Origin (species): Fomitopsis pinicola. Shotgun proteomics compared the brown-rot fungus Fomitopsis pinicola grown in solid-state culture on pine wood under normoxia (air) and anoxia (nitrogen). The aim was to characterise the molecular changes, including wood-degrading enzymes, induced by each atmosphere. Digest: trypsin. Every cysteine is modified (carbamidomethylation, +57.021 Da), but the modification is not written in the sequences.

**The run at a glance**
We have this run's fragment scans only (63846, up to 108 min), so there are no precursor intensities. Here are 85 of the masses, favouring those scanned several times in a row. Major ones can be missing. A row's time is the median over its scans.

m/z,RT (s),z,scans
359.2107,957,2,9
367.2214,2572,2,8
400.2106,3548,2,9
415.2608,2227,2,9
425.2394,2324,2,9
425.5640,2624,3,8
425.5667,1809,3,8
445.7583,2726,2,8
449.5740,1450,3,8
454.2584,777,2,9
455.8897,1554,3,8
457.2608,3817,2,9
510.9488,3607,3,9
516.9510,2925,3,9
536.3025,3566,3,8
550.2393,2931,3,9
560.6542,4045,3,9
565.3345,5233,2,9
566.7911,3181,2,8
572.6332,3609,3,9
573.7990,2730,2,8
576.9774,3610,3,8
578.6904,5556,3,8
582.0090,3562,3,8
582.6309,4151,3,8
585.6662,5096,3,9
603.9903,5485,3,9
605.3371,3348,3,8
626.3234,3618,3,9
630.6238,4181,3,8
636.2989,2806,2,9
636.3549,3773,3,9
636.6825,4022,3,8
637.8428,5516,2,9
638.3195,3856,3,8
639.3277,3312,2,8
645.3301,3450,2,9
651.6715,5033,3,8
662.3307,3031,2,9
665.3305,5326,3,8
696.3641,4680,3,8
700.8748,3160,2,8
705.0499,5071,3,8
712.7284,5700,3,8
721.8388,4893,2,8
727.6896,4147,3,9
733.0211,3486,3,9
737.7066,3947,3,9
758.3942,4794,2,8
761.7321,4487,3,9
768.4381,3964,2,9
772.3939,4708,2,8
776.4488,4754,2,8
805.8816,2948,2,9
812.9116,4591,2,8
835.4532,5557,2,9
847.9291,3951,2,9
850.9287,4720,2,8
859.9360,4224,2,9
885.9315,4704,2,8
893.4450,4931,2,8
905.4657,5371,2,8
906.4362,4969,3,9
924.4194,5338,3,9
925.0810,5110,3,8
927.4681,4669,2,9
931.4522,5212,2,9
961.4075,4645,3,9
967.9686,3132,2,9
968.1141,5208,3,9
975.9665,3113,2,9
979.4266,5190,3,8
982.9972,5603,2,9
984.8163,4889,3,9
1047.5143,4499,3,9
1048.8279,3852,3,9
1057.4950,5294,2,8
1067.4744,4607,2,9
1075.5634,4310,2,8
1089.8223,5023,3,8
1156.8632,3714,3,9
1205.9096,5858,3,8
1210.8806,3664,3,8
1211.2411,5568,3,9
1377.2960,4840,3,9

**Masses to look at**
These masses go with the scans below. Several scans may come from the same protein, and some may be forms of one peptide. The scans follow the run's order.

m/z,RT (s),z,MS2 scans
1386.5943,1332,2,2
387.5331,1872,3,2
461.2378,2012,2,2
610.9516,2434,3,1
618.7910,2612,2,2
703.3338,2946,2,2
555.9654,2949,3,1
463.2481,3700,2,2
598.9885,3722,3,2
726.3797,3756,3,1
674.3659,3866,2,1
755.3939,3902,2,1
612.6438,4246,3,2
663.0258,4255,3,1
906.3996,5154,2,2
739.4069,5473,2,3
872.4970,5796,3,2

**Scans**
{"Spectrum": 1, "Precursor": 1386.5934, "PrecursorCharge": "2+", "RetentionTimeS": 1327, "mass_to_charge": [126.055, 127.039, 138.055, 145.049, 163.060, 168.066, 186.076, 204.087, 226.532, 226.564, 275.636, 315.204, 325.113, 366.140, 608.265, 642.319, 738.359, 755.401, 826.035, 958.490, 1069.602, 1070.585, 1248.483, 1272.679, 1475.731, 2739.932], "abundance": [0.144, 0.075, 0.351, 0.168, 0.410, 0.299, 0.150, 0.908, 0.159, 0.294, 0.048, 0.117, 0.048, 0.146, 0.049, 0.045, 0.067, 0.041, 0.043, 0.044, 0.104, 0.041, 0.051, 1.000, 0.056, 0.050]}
Rank 1: none found

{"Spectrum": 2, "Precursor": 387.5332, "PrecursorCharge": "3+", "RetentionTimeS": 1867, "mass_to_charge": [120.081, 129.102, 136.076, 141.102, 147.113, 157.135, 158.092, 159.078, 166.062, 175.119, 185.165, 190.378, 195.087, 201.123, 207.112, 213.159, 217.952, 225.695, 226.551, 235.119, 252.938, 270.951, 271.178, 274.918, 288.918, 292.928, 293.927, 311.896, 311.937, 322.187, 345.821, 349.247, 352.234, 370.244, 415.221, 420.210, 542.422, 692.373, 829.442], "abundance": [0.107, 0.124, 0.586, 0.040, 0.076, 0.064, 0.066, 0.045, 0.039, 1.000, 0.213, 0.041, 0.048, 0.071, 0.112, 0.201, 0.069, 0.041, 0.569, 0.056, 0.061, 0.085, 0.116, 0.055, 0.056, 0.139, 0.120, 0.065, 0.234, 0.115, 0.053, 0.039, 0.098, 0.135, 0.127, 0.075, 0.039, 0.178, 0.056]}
Rank 1: YAPHGLAEFR, probability 90%
Source protein: Glyoxylate reductase (FOMPIDRAFT_48306, S8DSH8, Fomitopsis schrenkii)
Fragment matches: imm. F = 120.081; imm. Y = 136.076; y1-NH3 = 158.092; y1 = 175.119; HG internal = 195.087; a2 = 207.112; PH internal = 235.119; y2 = 322.187; y7++ = 415.221; b8++ = 420.210; y6 = 692.373; y7 = 829.442

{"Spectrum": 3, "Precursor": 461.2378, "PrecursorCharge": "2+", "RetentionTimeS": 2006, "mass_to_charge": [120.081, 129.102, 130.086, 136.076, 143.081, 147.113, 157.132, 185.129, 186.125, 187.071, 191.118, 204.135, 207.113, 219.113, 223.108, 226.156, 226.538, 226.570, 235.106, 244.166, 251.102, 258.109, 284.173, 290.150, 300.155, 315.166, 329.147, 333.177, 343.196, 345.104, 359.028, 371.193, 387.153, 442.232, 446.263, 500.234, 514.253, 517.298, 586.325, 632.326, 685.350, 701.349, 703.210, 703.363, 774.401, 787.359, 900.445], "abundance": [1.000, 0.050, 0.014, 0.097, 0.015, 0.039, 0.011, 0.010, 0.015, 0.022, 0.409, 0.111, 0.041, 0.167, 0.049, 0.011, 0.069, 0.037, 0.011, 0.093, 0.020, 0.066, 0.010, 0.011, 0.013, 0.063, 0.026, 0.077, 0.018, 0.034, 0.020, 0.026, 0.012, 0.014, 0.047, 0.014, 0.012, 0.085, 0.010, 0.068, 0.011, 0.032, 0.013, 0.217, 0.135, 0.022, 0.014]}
Rank 1: FAADALEGK, probability 99%
Source protein: Dipeptidyl-peptidase V (FOMPIDRAFT_96641, S8EPY5, Fomitopsis schrenkii)
Fragment matches: imm. F = 120.081; y1-H2O = 129.102; y1-NH3 = 130.086; AA internal = 143.081; y1 = 147.113; AL-CO internal = 157.132; AL internal = 185.129; y2-H2O = 186.125; AD internal = 187.071; a2 = 191.118; y2 = 204.135; b2 = 219.113; AAD internal = 258.109; b3 = 290.150; DAL internal = 300.155; y3-H2O = 315.166; AADA internal = 329.147; y3 = 333.177; ADAL internal = 371.193; y4 = 446.263; y5 = 517.298; y6 = 632.326; y7-H2O = 685.350; y7 = 703.363; y8 = 774.401

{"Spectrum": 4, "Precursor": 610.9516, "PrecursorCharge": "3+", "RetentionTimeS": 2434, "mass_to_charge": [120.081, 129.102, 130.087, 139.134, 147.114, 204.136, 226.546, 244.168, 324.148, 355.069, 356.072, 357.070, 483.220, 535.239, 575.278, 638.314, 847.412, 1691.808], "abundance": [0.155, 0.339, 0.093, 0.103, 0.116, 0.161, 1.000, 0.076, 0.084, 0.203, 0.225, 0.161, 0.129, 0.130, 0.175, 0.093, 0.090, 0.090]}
Rank 1: HWDRSPDALAFSEDGK, probability 90%
Source protein: Dipeptidyl-peptidase V (FOMPIDRAFT_96641, S8EPY5, Fomitopsis schrenkii)
Fragment matches: imm. F = 120.081; y1-H2O = 129.102; y1-NH3 = 130.087; y1 = 147.114; y2 = 204.136; b2 = 324.148; b8++ = 483.220; y5 = 535.239; b10++ = 575.278

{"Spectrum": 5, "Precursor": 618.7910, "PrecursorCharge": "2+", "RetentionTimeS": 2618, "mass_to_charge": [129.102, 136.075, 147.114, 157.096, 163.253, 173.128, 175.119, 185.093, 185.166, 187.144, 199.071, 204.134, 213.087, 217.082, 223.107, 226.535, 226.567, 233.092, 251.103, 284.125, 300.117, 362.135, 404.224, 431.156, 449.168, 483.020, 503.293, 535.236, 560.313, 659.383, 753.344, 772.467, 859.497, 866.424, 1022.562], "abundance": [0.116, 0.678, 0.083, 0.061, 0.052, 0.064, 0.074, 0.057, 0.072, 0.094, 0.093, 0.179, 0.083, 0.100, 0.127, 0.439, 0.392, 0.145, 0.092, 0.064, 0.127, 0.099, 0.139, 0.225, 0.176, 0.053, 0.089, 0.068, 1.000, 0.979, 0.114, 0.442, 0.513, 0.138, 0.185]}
Relative to scan 4, the neutral mass is about 594.27 Da lighter. The peaks in common include scan 4's y1, y2 and y5.
Rank 1: SPDALAFSEDGK, probability 90%
Source protein: Dipeptidyl-peptidase V (FOMPIDRAFT_96641, S8EPY5, Fomitopsis schrenkii)
Fragment matches: y1-H2O = 129.102; y1 = 147.114; a2 = 157.096; b2 = 185.093; y2 = 204.134; b3 = 300.117; y5 = 535.236; y7 = 753.344; y8 = 866.424

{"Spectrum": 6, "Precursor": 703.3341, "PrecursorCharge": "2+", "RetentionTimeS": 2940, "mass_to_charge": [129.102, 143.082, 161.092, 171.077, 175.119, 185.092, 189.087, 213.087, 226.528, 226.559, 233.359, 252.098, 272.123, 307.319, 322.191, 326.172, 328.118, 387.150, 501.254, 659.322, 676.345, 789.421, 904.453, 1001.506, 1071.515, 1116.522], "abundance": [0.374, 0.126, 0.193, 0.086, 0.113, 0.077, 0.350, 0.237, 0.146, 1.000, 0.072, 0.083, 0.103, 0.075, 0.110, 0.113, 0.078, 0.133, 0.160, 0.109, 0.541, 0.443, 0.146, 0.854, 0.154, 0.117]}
Rank 1: STTDPDLPQEFR, probability 99%
Source protein: Dipeptidyl-peptidase V (FOMPIDRAFT_96641, S8EPY5, Fomitopsis schrenkii)
Fragment matches: a2 = 161.092; b2-H2O = 171.077; y1 = 175.119; DP-CO internal = 185.092; b2 = 189.087; DP internal = 213.087; b3-H2O = 272.123; y2 = 322.191; PDL internal = 326.172; b4-H2O = 387.150; y8++ = 501.254; y5-NH3 = 659.322; y5 = 676.345; y6 = 789.421; y7 = 904.453; y8 = 1001.506; y9 = 1116.522

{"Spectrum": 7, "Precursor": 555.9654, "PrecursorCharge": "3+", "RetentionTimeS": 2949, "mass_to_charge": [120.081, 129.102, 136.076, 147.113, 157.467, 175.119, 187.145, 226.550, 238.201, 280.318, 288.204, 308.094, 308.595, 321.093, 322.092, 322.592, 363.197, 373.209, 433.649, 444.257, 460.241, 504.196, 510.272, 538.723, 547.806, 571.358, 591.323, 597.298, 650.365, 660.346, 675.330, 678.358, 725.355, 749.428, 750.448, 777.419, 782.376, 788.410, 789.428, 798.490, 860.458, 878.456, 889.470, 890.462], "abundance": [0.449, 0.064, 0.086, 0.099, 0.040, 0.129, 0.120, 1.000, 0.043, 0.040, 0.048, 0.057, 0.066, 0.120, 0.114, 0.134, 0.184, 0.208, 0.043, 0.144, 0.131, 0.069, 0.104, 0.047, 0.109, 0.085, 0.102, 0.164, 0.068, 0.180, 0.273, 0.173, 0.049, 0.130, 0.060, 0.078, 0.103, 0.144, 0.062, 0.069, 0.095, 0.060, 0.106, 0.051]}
Rank 1: RSSLFSVTLSQSPEK, probability 99%
Source protein: Dipeptidyl-peptidase V (FOMPIDRAFT_96641, S8EPY5, Fomitopsis schrenkii)
Fragment matches: imm. F = 120.081; y1-H2O = 129.102; y1 = 147.113; y3 = 373.209; b4 = 444.257; y4 = 460.241; b5 = 591.323; a6 = 650.365; b6-H2O = 660.346; y6 = 675.330; b6 = 678.358; a7 = 749.428; b7 = 777.419; y7 = 788.410; b8-H2O = 860.458; y8 = 889.470

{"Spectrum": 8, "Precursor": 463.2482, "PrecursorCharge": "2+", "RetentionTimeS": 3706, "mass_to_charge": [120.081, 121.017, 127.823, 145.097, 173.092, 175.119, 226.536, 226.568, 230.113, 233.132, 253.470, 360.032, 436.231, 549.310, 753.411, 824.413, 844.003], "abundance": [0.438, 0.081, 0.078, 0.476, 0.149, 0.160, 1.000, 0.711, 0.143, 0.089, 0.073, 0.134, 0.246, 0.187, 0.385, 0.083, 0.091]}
Rank 1: TAGFLGFGR, probability 65%; TAGFIGFGR, probability 30%
Leucine and isoleucine cannot be told apart here.
Source protein: Glyoxylate reductase (FOMPIDRAFT_48306, S8DSH8, Fomitopsis schrenkii)
Fragment matches (best match): imm. F = 120.081; a2 = 145.097; b2 = 173.092; y1 = 175.119; b3 = 230.113; y4 = 436.231; y5 = 549.310; y7 = 753.411

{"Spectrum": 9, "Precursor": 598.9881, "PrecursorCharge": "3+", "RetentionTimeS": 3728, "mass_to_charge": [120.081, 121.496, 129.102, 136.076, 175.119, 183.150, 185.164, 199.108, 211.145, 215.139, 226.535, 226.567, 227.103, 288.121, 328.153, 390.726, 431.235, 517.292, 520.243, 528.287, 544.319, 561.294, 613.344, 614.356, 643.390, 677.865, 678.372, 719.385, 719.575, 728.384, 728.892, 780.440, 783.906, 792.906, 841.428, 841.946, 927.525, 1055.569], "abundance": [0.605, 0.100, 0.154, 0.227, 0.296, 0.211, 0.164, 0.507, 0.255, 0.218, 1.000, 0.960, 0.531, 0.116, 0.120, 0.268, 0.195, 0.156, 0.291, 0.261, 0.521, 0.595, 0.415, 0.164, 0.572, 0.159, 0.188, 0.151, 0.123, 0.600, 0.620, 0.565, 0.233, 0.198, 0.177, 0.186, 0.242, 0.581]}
Rank 1: LPETEGIGAFHVLQQR, probability 99%
Source protein: Dipeptidyl-peptidase V (FOMPIDRAFT_96641, S8EPY5, Fomitopsis schrenkii)
Fragment matches: imm. F = 120.081; y1 = 175.119; a2 = 183.150; PE-CO internal = 199.108; b2 = 211.145; PE internal = 227.103; TEG internal = 288.121; y6++ = 390.726; y3 = 431.235; y9++ = 528.287; y4 = 544.319; y15+++ = 561.294; y11++ = 613.344; y5 = 643.390; y12++ = 677.865; y12++ isotope = 678.372; y13-H2O++ = 719.385; y13++ = 728.384; y13++ isotope = 728.892; y6 = 780.440; y14-H2O++ = 783.906; y14++ = 792.906; y15++ = 841.428; y7 = 927.525; y9 = 1055.569

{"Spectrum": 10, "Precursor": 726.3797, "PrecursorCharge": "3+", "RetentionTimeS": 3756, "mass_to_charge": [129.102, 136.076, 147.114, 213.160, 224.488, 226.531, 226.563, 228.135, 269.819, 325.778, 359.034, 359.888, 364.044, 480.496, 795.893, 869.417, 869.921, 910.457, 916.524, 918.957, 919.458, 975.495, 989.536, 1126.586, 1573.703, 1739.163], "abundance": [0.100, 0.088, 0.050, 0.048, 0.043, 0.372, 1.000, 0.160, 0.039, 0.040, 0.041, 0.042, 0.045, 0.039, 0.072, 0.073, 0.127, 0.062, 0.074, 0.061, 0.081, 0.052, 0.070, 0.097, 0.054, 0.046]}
Rank 1: AGVLVFSDYVHTDGDLKNVK, probability 90%
Source protein: Dipeptidyl-peptidase V (FOMPIDRAFT_96641, S8EPY5, Fomitopsis schrenkii)
Fragment matches: y1-H2O = 129.102; imm. Y = 136.076; y1 = 147.114; b3 = 228.135; y14++ = 795.893; y15++ = 869.417; y15++ isotope = 869.921; y16-NH3++ = 910.457; y16++ = 918.957; y16++ isotope = 919.458; y17++ = 975.495; y9 = 989.536; y10 = 1126.586

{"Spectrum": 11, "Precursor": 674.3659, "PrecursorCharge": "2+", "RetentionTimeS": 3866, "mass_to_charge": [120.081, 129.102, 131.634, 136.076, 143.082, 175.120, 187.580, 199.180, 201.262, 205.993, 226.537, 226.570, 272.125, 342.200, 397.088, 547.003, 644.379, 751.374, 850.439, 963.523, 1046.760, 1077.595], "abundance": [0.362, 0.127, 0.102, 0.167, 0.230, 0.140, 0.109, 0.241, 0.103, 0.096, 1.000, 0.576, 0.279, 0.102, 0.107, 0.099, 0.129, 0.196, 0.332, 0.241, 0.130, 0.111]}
Rank 1: AAEILVAEQFTR, probability 99%
Source protein: E3 ubiquitin-protein ligase listerin (FOMPIDRAFT_146707, S8F8J1, Fomitopsis schrenkii)
Fragment matches: imm. F = 120.081; b2 = 143.082; y1 = 175.120; b3 = 272.125; y6 = 751.374; y7 = 850.439; y8 = 963.523

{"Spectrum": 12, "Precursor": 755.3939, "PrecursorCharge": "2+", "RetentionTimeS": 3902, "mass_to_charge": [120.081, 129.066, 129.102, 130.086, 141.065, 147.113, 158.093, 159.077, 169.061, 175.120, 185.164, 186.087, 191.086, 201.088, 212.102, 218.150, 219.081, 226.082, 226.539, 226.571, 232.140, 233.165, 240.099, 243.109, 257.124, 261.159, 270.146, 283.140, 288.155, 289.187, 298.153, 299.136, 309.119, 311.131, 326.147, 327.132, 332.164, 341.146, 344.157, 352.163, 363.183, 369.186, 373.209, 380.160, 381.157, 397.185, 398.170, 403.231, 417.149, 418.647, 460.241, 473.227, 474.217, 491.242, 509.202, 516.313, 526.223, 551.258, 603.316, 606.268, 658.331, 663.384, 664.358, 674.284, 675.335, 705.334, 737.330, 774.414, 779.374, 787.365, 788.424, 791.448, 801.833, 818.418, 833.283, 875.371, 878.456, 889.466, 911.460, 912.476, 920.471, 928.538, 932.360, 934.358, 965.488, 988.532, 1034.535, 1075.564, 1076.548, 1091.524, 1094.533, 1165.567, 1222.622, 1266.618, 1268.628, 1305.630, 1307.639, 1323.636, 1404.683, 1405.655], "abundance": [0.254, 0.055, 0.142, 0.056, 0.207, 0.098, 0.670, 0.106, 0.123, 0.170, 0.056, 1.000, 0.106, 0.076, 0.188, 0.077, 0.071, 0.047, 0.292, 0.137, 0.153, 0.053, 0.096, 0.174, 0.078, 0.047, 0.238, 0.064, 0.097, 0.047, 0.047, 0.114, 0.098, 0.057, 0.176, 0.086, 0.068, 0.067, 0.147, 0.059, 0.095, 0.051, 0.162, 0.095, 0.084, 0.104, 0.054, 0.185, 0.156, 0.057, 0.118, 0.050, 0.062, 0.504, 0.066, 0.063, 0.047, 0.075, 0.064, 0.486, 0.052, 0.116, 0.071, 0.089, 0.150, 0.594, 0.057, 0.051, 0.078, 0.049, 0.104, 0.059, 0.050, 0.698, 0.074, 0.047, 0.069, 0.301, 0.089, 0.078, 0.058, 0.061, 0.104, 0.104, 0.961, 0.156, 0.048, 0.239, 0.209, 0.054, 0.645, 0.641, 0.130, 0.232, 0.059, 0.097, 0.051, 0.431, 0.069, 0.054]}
Against scan 7, the neutral mass is about 156.10 Da lighter. The peaks in common include that scan's y1, y3, y4, y6, y7 and y8. Moved by the same mass: scan 7's b4 to 288.155 (b3 here).
Rank 1: SSLFSVTLSQSPEK, probability 90%
Source protein: Dipeptidyl-peptidase V (FOMPIDRAFT_96641, S8EPY5, Fomitopsis schrenkii)
Fragment matches: imm. F = 120.081; y1-H2O = 129.102; y1-NH3 = 130.086; y1 = 147.113; b3-H2O = 270.146; b3 = 288.155; y3 = 373.209; y4 = 460.241; b6-H2O = 603.316; y6 = 675.335; y7 = 788.424; y8 = 889.466; y9 = 988.532; y10 = 1075.564; y11 = 1222.622
Likely also present: NAGTAEFLVDQMGR (2+), giving y1 = 175.120; b2 = 186.087; y2 = 232.140; b3 = 243.109; b4 = 344.157; y3 = 363.183; y4 = 491.242; y5 = 606.268; y6 = 705.334; y7 = 818.418; y8 = 965.488; y9 = 1094.533; y10 = 1165.567; y11 = 1266.618; y12 = 1323.636

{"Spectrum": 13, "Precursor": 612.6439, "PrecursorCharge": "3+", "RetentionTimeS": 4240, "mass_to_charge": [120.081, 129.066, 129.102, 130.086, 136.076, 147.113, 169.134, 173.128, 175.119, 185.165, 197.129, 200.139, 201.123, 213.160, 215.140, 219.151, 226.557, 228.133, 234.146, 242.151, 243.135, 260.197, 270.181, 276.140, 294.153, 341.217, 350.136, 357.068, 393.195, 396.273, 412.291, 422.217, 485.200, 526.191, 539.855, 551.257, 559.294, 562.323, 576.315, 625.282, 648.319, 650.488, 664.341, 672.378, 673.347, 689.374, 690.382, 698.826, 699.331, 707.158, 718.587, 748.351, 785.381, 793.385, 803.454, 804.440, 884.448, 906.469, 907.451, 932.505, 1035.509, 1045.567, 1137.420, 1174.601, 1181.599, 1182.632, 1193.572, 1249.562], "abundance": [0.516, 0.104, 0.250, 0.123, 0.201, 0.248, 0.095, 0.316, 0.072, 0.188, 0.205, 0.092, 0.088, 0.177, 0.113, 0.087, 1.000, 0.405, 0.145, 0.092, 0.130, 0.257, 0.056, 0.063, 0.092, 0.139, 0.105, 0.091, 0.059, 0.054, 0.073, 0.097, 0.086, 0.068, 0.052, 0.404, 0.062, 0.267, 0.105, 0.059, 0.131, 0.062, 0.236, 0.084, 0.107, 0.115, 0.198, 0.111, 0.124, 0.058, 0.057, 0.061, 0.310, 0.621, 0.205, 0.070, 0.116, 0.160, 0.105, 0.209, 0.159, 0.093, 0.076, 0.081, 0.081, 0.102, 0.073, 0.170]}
Against scan 10, the neutral mass is about 341.21 Da lighter. Shared peaks include scan 10's b3 and y1. Moved by the same mass, divided by the ion's charge: that scan's y9 to 648.319 (y6 here), y10 to 785.381 (y7 here), y14++ to 625.282 (y11++ here), y15++ to 698.826 (y12++ here), y16++ to 748.351 (y13++ here).
Rank 1: AGVLVFSDYVHTDGDLK, probability 99%
Source protein: Dipeptidyl-peptidase V (FOMPIDRAFT_96641, S8EPY5, Fomitopsis schrenkii)
Fragment matches: imm. F = 120.081; b2 = 129.066; y1-H2O = 129.102; y1-NH3 = 130.086; imm. Y = 136.076; y1 = 147.113; a3 = 200.139; b3 = 228.133; y2 = 260.197; GVL internal = 270.181; b4 = 341.217; FSD internal = 350.136; y7++ = 393.195; y11++ = 625.282; y6 = 648.319; y12++ = 698.826; y12++ isotope = 699.331; y13++ = 748.351; y7 = 785.381; y8 = 884.448; y11 = 1249.562

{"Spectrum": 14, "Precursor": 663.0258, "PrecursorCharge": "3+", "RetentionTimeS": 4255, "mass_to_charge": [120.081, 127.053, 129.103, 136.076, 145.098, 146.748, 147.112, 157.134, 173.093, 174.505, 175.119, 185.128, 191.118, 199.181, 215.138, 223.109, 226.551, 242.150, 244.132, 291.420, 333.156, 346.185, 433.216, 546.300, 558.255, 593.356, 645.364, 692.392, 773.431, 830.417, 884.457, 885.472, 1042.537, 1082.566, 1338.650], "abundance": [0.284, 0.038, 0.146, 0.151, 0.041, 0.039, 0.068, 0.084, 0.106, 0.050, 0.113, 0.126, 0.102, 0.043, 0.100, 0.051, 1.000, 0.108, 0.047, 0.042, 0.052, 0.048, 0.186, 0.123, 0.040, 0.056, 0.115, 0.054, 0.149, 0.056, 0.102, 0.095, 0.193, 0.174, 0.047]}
Rank 1: SPLALTSSGAASGIQVLSNGR at M+1, probability 90%
Source protein: Dipeptidyl-peptidase V (FOMPIDRAFT_96641, S8EPY5, Fomitopsis schrenkii)
Fragment matches: y1 = 175.119; y3 = 346.185; y4 = 433.216; y5 = 546.300; y6 = 645.364; y7 = 773.431; b10 = 885.472

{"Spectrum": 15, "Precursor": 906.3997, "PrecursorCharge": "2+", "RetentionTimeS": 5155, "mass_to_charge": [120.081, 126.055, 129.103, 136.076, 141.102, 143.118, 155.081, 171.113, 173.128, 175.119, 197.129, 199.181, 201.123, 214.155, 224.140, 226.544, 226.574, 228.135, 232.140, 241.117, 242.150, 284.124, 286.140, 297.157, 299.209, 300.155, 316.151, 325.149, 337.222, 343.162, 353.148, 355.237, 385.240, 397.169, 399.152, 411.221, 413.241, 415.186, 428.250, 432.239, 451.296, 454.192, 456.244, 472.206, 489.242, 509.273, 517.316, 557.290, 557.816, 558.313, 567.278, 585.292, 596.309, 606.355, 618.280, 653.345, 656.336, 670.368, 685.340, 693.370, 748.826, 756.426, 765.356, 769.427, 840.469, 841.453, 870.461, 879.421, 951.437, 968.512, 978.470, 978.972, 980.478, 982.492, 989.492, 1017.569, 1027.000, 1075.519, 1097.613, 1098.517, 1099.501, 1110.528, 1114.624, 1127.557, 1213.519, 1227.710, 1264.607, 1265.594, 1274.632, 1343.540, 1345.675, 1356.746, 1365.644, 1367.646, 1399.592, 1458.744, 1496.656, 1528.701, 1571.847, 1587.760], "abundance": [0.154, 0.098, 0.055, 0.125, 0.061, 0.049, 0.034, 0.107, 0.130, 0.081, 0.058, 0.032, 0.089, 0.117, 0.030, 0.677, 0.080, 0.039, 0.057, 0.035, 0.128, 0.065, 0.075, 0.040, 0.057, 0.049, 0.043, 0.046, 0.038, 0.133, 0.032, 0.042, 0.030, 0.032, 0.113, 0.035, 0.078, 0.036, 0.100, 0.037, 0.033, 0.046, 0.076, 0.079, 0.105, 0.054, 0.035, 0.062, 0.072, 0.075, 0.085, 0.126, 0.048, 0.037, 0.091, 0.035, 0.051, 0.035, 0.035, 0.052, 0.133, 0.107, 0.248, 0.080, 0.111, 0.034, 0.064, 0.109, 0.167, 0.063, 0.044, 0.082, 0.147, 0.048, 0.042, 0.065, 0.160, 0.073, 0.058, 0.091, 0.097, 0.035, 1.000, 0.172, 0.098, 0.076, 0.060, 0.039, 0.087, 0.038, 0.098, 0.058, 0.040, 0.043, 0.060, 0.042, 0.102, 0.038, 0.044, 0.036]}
Rank 1: SLDPGEDFWFEGAEGR, probability 99%
Source protein: Dipeptidyl-peptidase V (FOMPIDRAFT_96641, S8EPY5, Fomitopsis schrenkii)
Fragment matches: imm. F = 120.081; a2 = 173.128; y1 = 175.119; b2 = 201.123; y2 = 232.140; b3 = 316.151; y5 = 489.242; y6 = 618.280; y13++ = 748.826; y7 = 765.356; y8 = 951.437; y9 = 1098.517; y10 = 1213.519; y12 = 1399.592; y13 = 1496.656
Likely also present: GDLGIEIPPSQVFLAQK (2+), giving b3 = 286.140; b4 = 343.162; b5 = 456.244; b6 = 585.292; y9 = 1017.569; y10 = 1114.624; y11 = 1227.710; y12 = 1356.746

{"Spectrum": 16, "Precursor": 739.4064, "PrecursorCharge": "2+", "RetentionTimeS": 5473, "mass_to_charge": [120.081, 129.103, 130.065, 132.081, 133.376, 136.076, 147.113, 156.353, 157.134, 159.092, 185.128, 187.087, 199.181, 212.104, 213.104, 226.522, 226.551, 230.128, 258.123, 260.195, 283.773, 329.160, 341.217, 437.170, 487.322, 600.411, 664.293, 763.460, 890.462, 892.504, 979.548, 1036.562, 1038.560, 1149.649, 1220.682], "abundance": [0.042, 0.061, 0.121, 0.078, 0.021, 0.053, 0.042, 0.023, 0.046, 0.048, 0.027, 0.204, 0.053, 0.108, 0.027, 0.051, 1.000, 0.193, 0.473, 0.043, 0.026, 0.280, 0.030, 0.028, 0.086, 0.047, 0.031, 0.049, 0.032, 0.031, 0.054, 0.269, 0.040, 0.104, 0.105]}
Rank 1: AWALGSEYINLLK, probability 99%
Source protein: Dipeptidyl-peptidase V (FOMPIDRAFT_96641, S8EPY5, Fomitopsis schrenkii)
Fragment matches: y1-H2O = 129.103; imm. Y = 136.076; y1 = 147.113; AL-CO internal = 157.134; imm. W = 159.092; AL internal = 185.128; a2 = 230.128; b2 = 258.123; y2 = 260.195; b3 = 329.160; INL internal = 341.217; y4 = 487.322; y5 = 600.411; y6 = 763.460; y7 = 892.504; y8 = 979.548; y9 = 1036.562; y10 = 1149.649; y11 = 1220.682

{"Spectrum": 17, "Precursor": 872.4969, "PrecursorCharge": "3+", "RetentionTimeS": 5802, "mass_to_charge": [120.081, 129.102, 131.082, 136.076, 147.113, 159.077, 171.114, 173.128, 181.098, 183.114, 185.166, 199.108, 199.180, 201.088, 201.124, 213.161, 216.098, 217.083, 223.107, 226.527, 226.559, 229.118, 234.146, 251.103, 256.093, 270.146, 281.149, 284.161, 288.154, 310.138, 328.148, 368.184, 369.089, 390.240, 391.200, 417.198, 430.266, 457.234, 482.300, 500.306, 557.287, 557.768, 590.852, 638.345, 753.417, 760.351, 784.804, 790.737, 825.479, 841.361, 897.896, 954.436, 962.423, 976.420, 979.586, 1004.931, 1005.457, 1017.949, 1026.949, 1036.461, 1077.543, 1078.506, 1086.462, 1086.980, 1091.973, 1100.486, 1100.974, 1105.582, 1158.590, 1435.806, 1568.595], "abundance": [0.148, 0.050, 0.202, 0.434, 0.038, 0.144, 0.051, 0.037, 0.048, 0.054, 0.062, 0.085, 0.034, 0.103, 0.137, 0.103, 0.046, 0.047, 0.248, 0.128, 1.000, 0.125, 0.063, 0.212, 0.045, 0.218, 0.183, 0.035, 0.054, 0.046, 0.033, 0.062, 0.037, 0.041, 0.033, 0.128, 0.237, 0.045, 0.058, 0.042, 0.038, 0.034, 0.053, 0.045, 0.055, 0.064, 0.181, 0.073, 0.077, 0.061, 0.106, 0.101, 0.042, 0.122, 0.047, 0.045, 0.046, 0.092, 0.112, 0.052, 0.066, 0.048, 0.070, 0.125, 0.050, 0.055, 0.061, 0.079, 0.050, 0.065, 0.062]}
Rank 1: DLVELVRPGTGLANPAGDLALIPVSK, probability 90%
Source protein: Dipeptidyl-peptidase V (FOMPIDRAFT_96641, S8EPY5, Fomitopsis schrenkii)
Fragment matches: y1-H2O = 129.102; y1 = 147.113; a2 = 201.124; b2 = 229.118; y2 = 234.146; y4 = 430.266; b4 = 457.234; y12++ = 590.852; b7 = 825.479; b14 = 1435.806

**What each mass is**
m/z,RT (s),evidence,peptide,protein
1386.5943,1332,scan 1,unknown,-
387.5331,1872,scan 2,YAPHGLAEFR,Glyoxylate reductase (S8DSH8)
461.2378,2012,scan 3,FAADALEGK,Dipeptidyl-peptidase V (S8EPY5)
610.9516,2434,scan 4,HWDRSPDALAFSEDGK,Dipeptidyl-peptidase V (S8EPY5)
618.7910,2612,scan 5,SPDALAFSEDGK,Dipeptidyl-peptidase V (S8EPY5)
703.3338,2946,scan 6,STTDPDLPQEFR,Dipeptidyl-peptidase V (S8EPY5)
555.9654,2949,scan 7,RSSLFSVTLSQSPEK,Dipeptidyl-peptidase V (S8EPY5)
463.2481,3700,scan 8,TAGFLGFGR (I or L uncertain),Glyoxylate reductase (S8DSH8)
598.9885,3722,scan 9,LPETEGIGAFHVLQQR,Dipeptidyl-peptidase V (S8EPY5)
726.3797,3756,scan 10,AGVLVFSDYVHTDGDLKNVK,Dipeptidyl-peptidase V (S8EPY5)
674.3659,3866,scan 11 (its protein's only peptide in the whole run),AAEILVAEQFTR,E3 ubiquitin-protein ligase listerin (S8F8J1) (rests on one peptide)
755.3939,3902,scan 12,SSLFSVTLSQSPEK,Dipeptidyl-peptidase V (S8EPY5)
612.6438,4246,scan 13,AGVLVFSDYVHTDGDLK,Dipeptidyl-peptidase V (S8EPY5)
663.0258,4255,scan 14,SPLALTSSGAASGIQVLSNGR at M+1,Dipeptidyl-peptidase V (S8EPY5)
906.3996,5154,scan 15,SLDPGEDFWFEGAEGR,Dipeptidyl-peptidase V (S8EPY5)
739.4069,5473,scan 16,AWALGSEYINLLK,Dipeptidyl-peptidase V (S8EPY5)
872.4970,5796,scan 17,DLVELVRPGTGLANPAGDLALIPVSK,Dipeptidyl-peptidase V (S8EPY5)

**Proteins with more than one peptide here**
- Scans 2 and 8: 2 peptides of Glyoxylate reductase (FOMPIDRAFT_48306, S8DSH8, Fomitopsis schrenkii). These scans cover residues 151-159 and 198-207 of its 340 residues.
- Scans 3, 4, 5, 6, 7, 9, 10, 12, 13, 14, 15, 16 and 17: 13 peptides of Dipeptidyl-peptidase V (FOMPIDRAFT_96641, S8EPY5, Fomitopsis schrenkii). These scans cover residues 22-47, 146-165, 197-224, 334-349, 375-407, 446-470 and 668-683 of its 723 residues.